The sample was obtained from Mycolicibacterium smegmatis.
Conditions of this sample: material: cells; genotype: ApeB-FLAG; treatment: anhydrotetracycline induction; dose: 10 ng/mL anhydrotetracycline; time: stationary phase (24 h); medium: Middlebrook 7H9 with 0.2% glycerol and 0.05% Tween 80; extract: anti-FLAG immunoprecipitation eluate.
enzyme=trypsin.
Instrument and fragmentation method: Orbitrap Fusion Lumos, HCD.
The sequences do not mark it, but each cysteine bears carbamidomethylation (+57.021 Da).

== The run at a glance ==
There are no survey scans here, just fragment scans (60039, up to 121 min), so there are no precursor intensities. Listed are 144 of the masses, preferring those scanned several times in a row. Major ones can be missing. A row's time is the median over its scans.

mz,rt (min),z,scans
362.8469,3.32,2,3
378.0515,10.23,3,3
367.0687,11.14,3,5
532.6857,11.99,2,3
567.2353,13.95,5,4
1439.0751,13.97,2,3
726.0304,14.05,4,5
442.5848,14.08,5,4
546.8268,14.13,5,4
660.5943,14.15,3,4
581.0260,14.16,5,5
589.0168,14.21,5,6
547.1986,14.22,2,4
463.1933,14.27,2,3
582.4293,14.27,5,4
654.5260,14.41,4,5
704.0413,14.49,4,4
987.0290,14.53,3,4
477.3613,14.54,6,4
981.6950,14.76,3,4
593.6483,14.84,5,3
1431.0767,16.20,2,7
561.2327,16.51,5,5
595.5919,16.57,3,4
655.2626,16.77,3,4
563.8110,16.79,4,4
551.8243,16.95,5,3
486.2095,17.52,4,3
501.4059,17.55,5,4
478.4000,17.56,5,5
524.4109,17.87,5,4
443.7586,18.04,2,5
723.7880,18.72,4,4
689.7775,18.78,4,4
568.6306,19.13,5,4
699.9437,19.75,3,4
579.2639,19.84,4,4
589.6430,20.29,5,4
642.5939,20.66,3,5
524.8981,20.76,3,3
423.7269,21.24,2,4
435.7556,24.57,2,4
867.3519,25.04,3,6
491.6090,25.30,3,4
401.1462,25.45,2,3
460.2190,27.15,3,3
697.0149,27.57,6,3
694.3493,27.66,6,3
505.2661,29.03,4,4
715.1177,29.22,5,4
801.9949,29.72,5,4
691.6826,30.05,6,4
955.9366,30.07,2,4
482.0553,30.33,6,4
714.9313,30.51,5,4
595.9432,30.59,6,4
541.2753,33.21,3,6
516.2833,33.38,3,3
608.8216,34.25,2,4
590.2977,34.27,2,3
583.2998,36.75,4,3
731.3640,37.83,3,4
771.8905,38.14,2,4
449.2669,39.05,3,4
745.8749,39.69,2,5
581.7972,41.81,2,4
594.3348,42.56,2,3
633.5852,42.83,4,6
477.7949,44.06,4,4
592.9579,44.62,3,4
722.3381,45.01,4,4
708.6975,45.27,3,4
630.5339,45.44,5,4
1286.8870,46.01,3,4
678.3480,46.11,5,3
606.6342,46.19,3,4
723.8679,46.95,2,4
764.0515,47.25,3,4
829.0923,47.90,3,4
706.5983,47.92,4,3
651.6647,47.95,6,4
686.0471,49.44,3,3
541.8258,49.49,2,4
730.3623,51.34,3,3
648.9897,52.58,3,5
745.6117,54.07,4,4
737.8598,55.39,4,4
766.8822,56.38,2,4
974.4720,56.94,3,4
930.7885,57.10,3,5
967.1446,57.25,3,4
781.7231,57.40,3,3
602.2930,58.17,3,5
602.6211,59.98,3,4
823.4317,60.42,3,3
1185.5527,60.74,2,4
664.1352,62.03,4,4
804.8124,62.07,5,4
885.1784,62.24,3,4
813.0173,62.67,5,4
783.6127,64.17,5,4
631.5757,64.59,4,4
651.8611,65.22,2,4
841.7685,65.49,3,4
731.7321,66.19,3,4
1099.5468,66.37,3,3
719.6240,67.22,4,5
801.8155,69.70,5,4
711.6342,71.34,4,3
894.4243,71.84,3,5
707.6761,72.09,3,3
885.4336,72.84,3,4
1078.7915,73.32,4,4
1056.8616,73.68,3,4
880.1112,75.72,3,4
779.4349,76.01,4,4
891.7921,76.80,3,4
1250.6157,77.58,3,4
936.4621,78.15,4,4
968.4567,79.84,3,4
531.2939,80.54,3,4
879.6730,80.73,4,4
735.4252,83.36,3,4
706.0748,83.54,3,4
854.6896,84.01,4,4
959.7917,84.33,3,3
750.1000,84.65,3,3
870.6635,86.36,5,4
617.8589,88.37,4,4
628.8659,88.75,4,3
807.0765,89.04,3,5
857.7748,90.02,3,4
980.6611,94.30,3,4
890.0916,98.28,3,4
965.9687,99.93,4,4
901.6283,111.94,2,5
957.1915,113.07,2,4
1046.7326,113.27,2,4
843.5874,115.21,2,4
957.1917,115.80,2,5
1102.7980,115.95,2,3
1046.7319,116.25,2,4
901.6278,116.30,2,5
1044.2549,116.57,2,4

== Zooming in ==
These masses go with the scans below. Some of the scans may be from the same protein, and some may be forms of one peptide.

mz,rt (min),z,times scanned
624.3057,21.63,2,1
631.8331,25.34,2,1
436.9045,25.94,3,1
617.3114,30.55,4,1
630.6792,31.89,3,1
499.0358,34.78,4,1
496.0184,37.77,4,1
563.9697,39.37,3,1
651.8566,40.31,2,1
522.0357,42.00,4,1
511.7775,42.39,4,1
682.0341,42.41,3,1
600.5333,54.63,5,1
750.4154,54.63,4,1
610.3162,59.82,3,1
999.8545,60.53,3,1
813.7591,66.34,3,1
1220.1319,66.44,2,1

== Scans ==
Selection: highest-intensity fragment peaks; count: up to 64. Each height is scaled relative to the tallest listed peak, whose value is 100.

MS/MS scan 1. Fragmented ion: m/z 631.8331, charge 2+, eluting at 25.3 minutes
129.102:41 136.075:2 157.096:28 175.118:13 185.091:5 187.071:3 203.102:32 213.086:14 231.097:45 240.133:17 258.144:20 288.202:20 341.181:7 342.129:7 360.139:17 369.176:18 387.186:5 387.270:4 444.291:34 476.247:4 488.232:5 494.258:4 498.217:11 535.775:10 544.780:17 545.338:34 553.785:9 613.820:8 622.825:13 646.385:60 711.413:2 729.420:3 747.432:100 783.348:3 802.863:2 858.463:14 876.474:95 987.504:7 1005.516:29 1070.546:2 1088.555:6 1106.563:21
Proposed sequence: GVTEETTTGVLR
Assignment confidence: confident, 99%
Protein: Adenosylhomocysteinase (ahcY, A4ZHR8)
What each peak is: 747.432: y(7), 876.474: y(8), 646.385: y(6), 231.097: int(TE), 129.102: a(2), 545.338: y(5), 444.291: y(4), 203.102: int(TT), 1005.516: y(9), 157.096: b(2), 1106.563: y(10), 258.144: b(3), 288.202: y(2), 369.176: b(4)-18, 240.133: b(3)-18, 360.139: int(TEE), 544.780: y(10)-18^2, 858.463: y(8)-18, 213.086: int(TE-18), 175.118: y(1), 622.825: prec-18^2, 498.217: b(5)-18, 553.785: y(10)^2, 342.129: int(TEE-18), 987.504: y(9)-18, 185.091: int(TT-18), 387.186: b(4), 387.270: y(3), 494.258: y(9)-18^2, 729.420: y(7)-18

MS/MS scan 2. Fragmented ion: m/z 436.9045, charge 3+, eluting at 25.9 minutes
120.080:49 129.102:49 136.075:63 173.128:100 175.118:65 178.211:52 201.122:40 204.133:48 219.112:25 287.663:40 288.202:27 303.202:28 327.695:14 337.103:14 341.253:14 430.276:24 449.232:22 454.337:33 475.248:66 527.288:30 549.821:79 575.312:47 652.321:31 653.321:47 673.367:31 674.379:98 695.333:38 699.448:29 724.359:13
Proposed sequence: KVLICGYGDVGK
Assignment confidence: confident, 99%
Protein: Adenosylhomocysteinase (ahcY, A4ZHR8)
What each peak is: 475.248: y(5), 136.075: immonium Y, 129.102: y(1)-18, 204.133: y(2), 695.333: y(7), 454.337: b(4), 303.202: y(3), 341.253: b(3)

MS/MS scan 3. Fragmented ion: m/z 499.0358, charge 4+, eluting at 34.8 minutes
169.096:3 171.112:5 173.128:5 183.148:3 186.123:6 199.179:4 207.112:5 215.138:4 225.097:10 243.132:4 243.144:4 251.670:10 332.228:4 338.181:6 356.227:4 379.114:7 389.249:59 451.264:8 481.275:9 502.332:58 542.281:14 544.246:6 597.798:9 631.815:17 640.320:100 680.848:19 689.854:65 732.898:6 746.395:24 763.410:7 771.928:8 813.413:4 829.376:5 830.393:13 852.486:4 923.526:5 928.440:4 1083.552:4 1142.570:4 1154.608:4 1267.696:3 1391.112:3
Proposed sequence: HSLIDGINRGTDVLIGGKK
Assignment confidence: probable, 90%
Protein: Adenosylhomocysteinase (ahcY, A4ZHR8)
What each peak is: 640.320: b(12)^2, 689.854: b(13)^2, 389.249: y(4), 502.332: y(5), 746.395: b(14)^2, 680.848: b(13)-18^2, 225.097: b(2), 251.670: y(5)^2, 771.928: y(15)^2, 451.264: b(4), 763.410: y(15)-17^2, 338.181: b(3), 186.123: int(GK), 171.112: int(GI), 332.228: y(3), 356.227: int(IGGK), 243.144: int(GGK)

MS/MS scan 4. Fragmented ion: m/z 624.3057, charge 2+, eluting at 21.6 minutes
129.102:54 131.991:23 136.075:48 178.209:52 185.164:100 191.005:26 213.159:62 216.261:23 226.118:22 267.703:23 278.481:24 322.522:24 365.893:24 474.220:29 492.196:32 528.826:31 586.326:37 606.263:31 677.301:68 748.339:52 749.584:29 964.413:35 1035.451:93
Proposed sequence: LVASEAAMDNAR
Assignment confidence: probable, 90%
Protein: Acyl-CoA dehydrogenase FadE19 (MSMEI_4598, I7GDZ5)
What each peak is: 185.164: a(2), 1035.451: y(10), 677.301: y(6), 213.159: b(2), 748.339: y(7), 964.413: y(9), 606.263: y(5)

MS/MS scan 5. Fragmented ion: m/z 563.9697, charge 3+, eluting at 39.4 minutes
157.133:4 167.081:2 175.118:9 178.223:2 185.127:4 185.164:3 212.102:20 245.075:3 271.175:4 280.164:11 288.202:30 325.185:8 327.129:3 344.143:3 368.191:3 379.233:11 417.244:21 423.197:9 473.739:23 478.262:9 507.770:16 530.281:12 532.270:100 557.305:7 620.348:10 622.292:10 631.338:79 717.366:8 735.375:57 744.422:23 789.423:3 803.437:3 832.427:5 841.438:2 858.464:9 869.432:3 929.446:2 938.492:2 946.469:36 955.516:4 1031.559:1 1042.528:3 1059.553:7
Proposed sequence: LAQHGLDPNLVDEIR
Assignment confidence: confident, 99%
Protein: DUF5313 domain-containing protein (MSMEG_0537, A0QPW0)
What each peak is: 532.270: y(4), 631.338: y(5), 735.375: b(7), 946.469: b(9), 288.202: y(2), 473.739: b(9)^2, 744.422: y(6), 417.244: y(3), 212.102: int(PN), 530.281: b(10)^2, 620.348: b(6), 423.197: int(HGLD), 478.262: y(8)^2, 175.118: y(1), 858.464: y(7), 325.185: int(PNL), 717.366: b(7)-18, 1059.553: b(10), 832.427: b(8), 271.175: y(2)-17, 157.133: a(2), 185.127: b(2), 955.516: y(8), 368.191: b(7)^2, 344.143: int(VDE), 1042.528: b(10)-17, 327.129: int(DPN), 245.075: int(DE), 841.438: y(7)-17, 938.492: y(8)-17, 929.446: b(9)-17, 1031.559: a(10)

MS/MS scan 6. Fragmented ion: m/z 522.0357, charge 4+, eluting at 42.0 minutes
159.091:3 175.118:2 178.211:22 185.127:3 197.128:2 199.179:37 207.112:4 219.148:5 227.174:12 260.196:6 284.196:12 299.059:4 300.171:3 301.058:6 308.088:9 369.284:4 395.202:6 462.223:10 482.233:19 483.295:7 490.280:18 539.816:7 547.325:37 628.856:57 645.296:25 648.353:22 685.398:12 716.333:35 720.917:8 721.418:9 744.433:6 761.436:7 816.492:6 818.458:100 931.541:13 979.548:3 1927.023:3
Proposed sequence: KKDRPNLLQYIAYSYGR
Assignment confidence: confident, 99%
Protein: DUF5313 domain-containing protein (MSMEG_0537, A0QPW0)
What each peak is: 628.856: b(10)^2, 547.325: b(9)^2, 716.333: y(6), 645.296: y(5), 482.233: y(4), 685.398: b(11)^2, 721.418: b(12)^2+i, 720.917: b(12)^2, 483.295: b(8)^2, 395.202: y(3), 175.118: y(1)
Likely also present: LLGLTSAELK [z=2] - 227.174: b(2), 260.196: y(2), 284.196: b(3), 648.353: y(6), 761.436: y(7), 818.458: y(8), 931.541: y(9)

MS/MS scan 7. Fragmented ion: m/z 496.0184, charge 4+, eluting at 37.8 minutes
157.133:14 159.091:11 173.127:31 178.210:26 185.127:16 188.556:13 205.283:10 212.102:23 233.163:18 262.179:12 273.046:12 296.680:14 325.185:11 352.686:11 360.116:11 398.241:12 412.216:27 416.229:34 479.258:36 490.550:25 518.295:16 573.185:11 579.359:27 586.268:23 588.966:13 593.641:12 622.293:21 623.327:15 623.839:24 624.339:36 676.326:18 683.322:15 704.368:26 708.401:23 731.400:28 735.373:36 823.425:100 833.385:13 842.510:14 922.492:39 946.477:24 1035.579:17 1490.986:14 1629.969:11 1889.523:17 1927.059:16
Against scan 5, the neutral mass is about 291.16 Da heavier. Shared peaks include scan 5's b(2), b(7) and b(9). Moved by the same mass: scan 5's y(2) to 579.359 (y(4) here), y(3) to 708.401 (y(5) here), y(4) to 823.425 (y(6) here), y(5) to 922.492 (y(7) here), y(6) to 1035.579 (y(8) here).
Proposed sequence: LAQHGLDPNLVDEIRYK
Assignment confidence: confident, 99%
Protein: DUF5313 domain-containing protein (MSMEG_0537, A0QPW0)
What each peak is: 823.425: y(6), 922.492: y(7), 735.373: b(7), 624.339: y(10)^2+i, 416.229: y(10)^3, 579.359: y(4), 412.216: y(6)^2, 623.839: y(10)^2, 946.477: b(9), 708.401: y(5), 212.102: int(PN), 1035.579: y(8), 518.295: y(8)^2, 185.127: b(2), 623.327: y(16)^3, 157.133: a(2), 325.185: int(PNL)

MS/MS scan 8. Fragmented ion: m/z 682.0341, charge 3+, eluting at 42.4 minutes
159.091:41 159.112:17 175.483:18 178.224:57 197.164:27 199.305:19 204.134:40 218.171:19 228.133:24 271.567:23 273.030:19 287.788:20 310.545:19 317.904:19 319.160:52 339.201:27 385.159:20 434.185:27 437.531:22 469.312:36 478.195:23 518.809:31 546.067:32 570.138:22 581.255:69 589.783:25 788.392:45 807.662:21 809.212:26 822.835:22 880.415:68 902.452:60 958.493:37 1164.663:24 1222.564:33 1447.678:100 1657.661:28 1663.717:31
Proposed sequence: KINIKPQVDQWIFDDGK
Assignment confidence: confident, 99%
Protein: Adenosylhomocysteinase (ahcY, A4ZHR8)
What each peak is: 1447.678: y(12), 581.255: y(5), 880.415: y(7), 319.160: y(3), 788.392: y(13)^2, 159.091: immonium W, 204.134: y(2), 958.493: y(16)^2, 469.312: b(4), 1222.564: y(10), 518.809: b(9)^2, 434.185: y(4), 339.201: b(3)-17, 1164.663: b(10), 228.133: int(IN)

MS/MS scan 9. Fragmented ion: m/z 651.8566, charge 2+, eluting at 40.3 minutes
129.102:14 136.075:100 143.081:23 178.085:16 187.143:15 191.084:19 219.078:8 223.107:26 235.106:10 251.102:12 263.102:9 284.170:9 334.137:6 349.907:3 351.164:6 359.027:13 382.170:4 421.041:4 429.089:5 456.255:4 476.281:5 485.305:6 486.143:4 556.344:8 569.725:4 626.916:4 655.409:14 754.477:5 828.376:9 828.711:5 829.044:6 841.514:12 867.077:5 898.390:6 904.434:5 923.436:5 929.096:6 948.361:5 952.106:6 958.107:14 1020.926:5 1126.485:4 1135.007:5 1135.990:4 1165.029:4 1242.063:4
Proposed sequence: DFAQSVVAPVAAK
Assignment confidence: confident, 99%
Protein: Acyl-CoA dehydrogenase FadE19 (MSMEI_4598, I7GDZ5)
What each peak is: 655.409: y(7), 129.102: y(1)-18, 841.514: y(9), 235.106: a(2), 263.102: b(2), 556.344: y(6), 334.137: b(3), 485.305: y(5), 476.281: y(10)-18^2, 754.477: y(8)

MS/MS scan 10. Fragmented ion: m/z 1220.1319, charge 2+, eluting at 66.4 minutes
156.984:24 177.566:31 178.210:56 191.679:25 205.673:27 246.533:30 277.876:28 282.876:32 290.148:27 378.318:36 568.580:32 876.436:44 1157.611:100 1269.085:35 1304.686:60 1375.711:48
Proposed sequence: LYQFAAAGELAFPAINVNDSVTK
Assignment confidence: possible, 60%
Protein: Adenosylhomocysteinase (ahcY, A4ZHR8), if the peptide is right
What each peak is: 1157.611: y(11), 1304.686: y(12), 1375.711: y(13), 876.436: y(8), 290.148: int(FAA)

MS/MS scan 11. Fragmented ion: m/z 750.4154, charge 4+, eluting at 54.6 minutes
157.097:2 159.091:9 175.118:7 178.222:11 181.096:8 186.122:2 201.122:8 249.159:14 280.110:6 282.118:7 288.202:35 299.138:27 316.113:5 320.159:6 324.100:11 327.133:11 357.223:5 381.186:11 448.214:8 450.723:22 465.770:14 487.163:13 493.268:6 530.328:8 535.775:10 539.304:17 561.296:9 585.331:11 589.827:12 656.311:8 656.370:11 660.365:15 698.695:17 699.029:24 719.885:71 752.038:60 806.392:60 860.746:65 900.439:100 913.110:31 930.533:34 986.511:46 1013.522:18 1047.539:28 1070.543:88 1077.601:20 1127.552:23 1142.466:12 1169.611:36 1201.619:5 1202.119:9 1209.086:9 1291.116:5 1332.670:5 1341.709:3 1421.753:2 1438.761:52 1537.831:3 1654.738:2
Proposed sequence: KINIKPQVDQWIFDDGKSIIVLSEGR
Assignment confidence: probable, 90%
Protein: Adenosylhomocysteinase (ahcY, A4ZHR8)
What each peak is: 660.365: y(6), 1202.119: y(21)^2+i, 561.296: y(5), 159.091: immonium W, 448.214: y(4), 181.096: y(3)^2, 175.118: y(1), 1201.619: y(21)^2

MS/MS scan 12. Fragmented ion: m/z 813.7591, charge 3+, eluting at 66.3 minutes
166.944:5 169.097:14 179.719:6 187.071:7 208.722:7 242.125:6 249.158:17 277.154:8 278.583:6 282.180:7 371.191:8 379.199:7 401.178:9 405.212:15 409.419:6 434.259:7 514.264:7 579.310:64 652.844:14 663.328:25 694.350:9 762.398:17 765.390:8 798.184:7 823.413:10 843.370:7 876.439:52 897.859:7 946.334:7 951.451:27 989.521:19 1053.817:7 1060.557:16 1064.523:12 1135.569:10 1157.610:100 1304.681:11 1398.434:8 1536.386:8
Proposed sequence: LYQFAAAGELAFPAINVNDSVTK
Assignment confidence: confident, 99%
Protein: Adenosylhomocysteinase (ahcY, A4ZHR8)
What each peak is: 1157.610: y(11), 579.310: y(11)^2, 876.439: y(8), 951.451: b(9), 663.328: y(6), 989.521: y(9), 762.398: y(7), 249.158: a(2), 1060.557: y(10), 405.212: b(3), 652.844: y(12)^2, 169.097: int(PA), 1304.681: y(12), 1135.569: b(11), 694.350: b(6), 765.390: b(7), 277.154: b(2), 371.191: int(AGEL), 434.259: y(4), 187.071: int(GE), 282.180: int(PAI)

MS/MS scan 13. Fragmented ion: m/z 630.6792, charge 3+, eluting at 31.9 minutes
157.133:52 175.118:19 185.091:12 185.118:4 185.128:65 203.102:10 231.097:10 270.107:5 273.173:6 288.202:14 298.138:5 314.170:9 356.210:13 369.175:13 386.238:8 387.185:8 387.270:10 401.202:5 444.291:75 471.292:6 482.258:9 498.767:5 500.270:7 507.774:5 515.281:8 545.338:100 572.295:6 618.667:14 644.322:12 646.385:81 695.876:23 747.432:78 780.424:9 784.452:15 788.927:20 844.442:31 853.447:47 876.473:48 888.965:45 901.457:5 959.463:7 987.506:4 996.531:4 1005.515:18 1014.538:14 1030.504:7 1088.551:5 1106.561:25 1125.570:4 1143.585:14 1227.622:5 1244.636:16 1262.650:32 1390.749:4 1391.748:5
Against scan 1, this peptide measures about 627.36 Da heavier. Shared peaks include scan 1's y(3), y(4), y(5), y(6), y(7), y(8), y(9) and y(10). Moved by the same mass: scan 1's b(2) to 784.452 (b(8) here), b(4) to 1014.538 (b(10) here).
Proposed sequence: IAESVKGVTEETTTGVLR
Assignment confidence: confident, 99%
Protein: Adenosylhomocysteinase (ahcY, A4ZHR8)
What each peak is: 545.338: y(5), 646.385: y(6), 747.432: y(7), 444.291: y(4), 185.128: b(2), 157.133: a(2), 876.473: y(8), 853.447: y(16)^2, 888.965: y(17)^2, 1262.650: y(12), 844.442: y(16)-18^2, 1106.561: y(10), 695.876: y(13)^2, 788.927: y(15)^2, 175.118: y(1), 1005.515: y(9), 1244.636: b(12), 784.452: b(8), 1014.538: b(10), 288.202: y(2), 1143.585: b(11), 185.091: int(TT-18), 203.102: int(TT), 231.097: int(TE), 387.270: y(3), 314.170: b(3), 482.258: b(5)-18, 386.238: int(KGVT), 387.185: int(AESV), 500.270: b(5), 273.173: y(5)^2, 572.295: b(11)^2, 401.202: b(4), 1088.551: y(10)-18, 507.774: b(10)^2, 1391.748: y(13)+i, 498.767: b(10)-18^2, 1390.749: y(13), 987.506: y(9)-18, 996.531: b(10)-18, 1125.570: b(11)-18

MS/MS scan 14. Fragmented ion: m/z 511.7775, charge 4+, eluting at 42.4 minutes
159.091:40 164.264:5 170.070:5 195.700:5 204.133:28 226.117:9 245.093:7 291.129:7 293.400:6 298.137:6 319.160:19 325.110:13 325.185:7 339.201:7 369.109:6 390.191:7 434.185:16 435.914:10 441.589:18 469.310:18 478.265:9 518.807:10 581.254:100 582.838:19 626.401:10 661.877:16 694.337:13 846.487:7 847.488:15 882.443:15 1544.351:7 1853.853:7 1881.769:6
The same neutral mass as scan 8, at another charge and at about the same time. The peaks in common include that scan's b(4), b(9)^2, y(2), y(3), y(4) and y(5).
Proposed sequence: KINIKPQVDQWIFDDGK
Assignment confidence: confident, 99%
Protein: Adenosylhomocysteinase (ahcY, A4ZHR8)
What each peak is: 581.254: y(5), 159.091: immonium W, 204.133: y(2), 582.838: b(10)^2, 319.160: y(3), 469.310: b(4), 434.185: y(4), 694.337: y(6), 518.807: b(9)^2, 226.117: int(PQ), 291.129: y(5)^2, 325.185: int(PQV), 339.201: b(3)-17

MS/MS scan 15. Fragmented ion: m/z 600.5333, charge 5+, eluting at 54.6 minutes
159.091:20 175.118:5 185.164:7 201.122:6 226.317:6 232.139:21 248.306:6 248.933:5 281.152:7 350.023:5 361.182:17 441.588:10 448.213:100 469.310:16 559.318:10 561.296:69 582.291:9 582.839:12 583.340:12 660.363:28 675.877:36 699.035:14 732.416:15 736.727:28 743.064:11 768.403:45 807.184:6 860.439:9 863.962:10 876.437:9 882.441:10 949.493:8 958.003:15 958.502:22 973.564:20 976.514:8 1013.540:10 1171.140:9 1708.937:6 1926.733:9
The same neutral mass as scan 11, at another charge and at about the same time. Shared peaks include scan 11's y(1), y(4), y(5) and y(6).
Proposed sequence: KINIKPQVDQWIFDDGKSIIVLSEGR
Assignment confidence: probable, 90%
Protein: Adenosylhomocysteinase (ahcY, A4ZHR8)
What each peak is: 448.213: y(4), 561.296: y(5), 768.403: y(14)^2, 675.877: b(11)^2, 660.363: y(6), 232.139: y(2), 973.564: y(9), 159.091: immonium W, 361.182: y(3), 469.310: b(4), 732.416: b(12)^2, 583.340: b(10)^2+i, 582.839: b(10)^2, 1013.540: b(17)^2, 949.493: b(16)^2, 281.152: y(5)^2, 201.122: int(SI), 175.118: y(1)

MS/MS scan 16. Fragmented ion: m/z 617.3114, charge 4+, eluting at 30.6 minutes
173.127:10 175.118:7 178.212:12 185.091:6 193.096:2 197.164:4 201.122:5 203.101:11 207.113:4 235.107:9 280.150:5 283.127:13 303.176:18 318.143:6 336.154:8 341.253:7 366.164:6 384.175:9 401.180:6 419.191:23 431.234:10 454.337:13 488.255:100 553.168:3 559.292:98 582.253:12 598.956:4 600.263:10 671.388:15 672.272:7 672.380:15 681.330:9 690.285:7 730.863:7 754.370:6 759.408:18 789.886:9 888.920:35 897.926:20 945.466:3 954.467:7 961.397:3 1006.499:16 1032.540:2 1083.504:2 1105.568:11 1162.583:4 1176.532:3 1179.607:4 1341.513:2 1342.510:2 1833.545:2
Proposed sequence: KVLICGYGDVGKGCAESLAGQGAR
Assignment confidence: confident, 99%
Protein: Adenosylhomocysteinase (ahcY, A4ZHR8)
What each peak is: 488.255: y(5), 559.292: y(6), 888.920: b(17)-18^2, 897.926: b(17)^2, 303.176: y(3), 759.408: y(8), 1006.499: b(9), 671.388: b(6), 672.380: y(7), 454.337: b(4), 1105.568: b(10), 431.234: y(4), 173.127: int(SL-28), 789.886: b(15)^2, 681.330: y(14)^2, 341.253: b(3), 730.863: y(15)^2, 954.467: b(18)^2, 175.118: y(1), 754.370: b(14)^2, 280.150: y(6)^2, 201.122: int(SL), 598.956: b(17)^3, 1162.583: b(11), 1176.532: y(12), 945.466: b(18)-18^2

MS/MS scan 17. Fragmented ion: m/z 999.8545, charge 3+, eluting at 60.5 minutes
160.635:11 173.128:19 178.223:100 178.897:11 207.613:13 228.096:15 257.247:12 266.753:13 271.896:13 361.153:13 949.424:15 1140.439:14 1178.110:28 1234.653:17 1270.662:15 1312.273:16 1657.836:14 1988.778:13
Proposed sequence: TVEEAIGEADIVITATGNKDIITLDHMK
Assignment confidence: possible, 60%
Protein: Adenosylhomocysteinase (ahcY, A4ZHR8), if the peptide is right
What each peak is: 1178.110: b(23)^2, 173.128: a(2), 1234.653: b(24)^2, 1657.836: y(15)

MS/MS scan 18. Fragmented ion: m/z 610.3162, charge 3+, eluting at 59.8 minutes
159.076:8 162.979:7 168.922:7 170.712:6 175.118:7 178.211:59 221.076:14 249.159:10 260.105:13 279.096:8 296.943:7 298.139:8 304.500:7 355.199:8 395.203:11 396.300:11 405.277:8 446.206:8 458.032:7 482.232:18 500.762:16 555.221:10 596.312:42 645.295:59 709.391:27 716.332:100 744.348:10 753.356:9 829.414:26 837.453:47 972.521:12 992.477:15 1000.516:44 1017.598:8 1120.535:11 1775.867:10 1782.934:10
Compared with scan 6, this peptide measures about 256.19 Da lighter. Recurring here: scan 6's y(1), y(3), y(4), y(5) and y(6). Moved by the same mass, divided by the ion's charge: scan 6's b(8)^2 to 355.199 (b(6)^2 here), b(10)^2 to 500.762 (b(8)^2 here).
Proposed sequence: DRPNLLQYIAYSYGR
Assignment confidence: confident, 99%
Protein: DUF5313 domain-containing protein (MSMEG_0537, A0QPW0)
What each peak is: 716.332: y(6), 645.295: y(5), 837.453: b(7), 1000.516: b(8), 596.312: b(5), 709.391: b(6), 829.414: y(7), 482.232: y(4), 500.762: b(8)^2, 992.477: y(8), 972.521: a(8), 1120.535: y(9), 395.203: y(3), 355.199: b(6)^2, 175.118: y(1)

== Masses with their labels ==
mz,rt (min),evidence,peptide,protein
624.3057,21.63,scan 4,LVASEAAMDNAR,Acyl-CoA dehydrogenase FadE19 (I7GDZ5)
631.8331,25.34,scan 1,GVTEETTTGVLR,ahcY
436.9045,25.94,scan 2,KVLICGYGDVGK,ahcY
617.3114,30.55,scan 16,KVLICGYGDVGKGCAESLAGQGAR,ahcY
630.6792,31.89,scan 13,IAESVKGVTEETTTGVLR,ahcY
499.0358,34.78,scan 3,HSLIDGINRGTDVLIGGKK,ahcY
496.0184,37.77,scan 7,LAQHGLDPNLVDEIRYK,DUF5313 domain-containing protein (A0QPW0)
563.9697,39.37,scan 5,LAQHGLDPNLVDEIR,DUF5313 domain-containing protein (A0QPW0)
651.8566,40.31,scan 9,DFAQSVVAPVAAK,Acyl-CoA dehydrogenase FadE19 (I7GDZ5)
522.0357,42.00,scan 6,KKDRPNLLQYIAYSYGR,DUF5313 domain-containing protein (A0QPW0)
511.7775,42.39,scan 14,KINIKPQVDQWIFDDGK,ahcY
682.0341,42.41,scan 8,KINIKPQVDQWIFDDGK,ahcY
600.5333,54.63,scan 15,KINIKPQVDQWIFDDGKSIIVLSEGR,ahcY
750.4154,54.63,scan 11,KINIKPQVDQWIFDDGKSIIVLSEGR,ahcY
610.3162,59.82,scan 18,DRPNLLQYIAYSYGR,DUF5313 domain-containing protein (A0QPW0)
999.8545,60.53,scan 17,TVEEAIGEADIVITATGNKDIITLDHMK (uncertain),"ahcY, if the peptide is right"
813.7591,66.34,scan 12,LYQFAAAGELAFPAINVNDSVTK,ahcY
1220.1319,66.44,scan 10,LYQFAAAGELAFPAINVNDSVTK (uncertain),"ahcY, if the peptide is right"

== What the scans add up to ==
- Scans 1, 2, 3, 8, 11, 12, 13, 14, 15 and 16: 8 peptides of Adenosylhomocysteinase (ahcY, A4ZHR8). These scans cover residues 199-239, 250-291 and 371-396 of its 485 residues. Scans 10 and 17 may belong here too.
- Scans 4 and 9: 2 peptides of Acyl-CoA dehydrogenase FadE19 (MSMEI_4598, I7GDZ5). These scans cover residues 23-35 and 329-340 of its 387 residues.
- Scans 5, 6, 7 and 18: 4 peptides of DUF5313 domain-containing protein (MSMEG_0537, A0QPW0). These scans cover residues 6-22 and 97-113 of its 142 residues.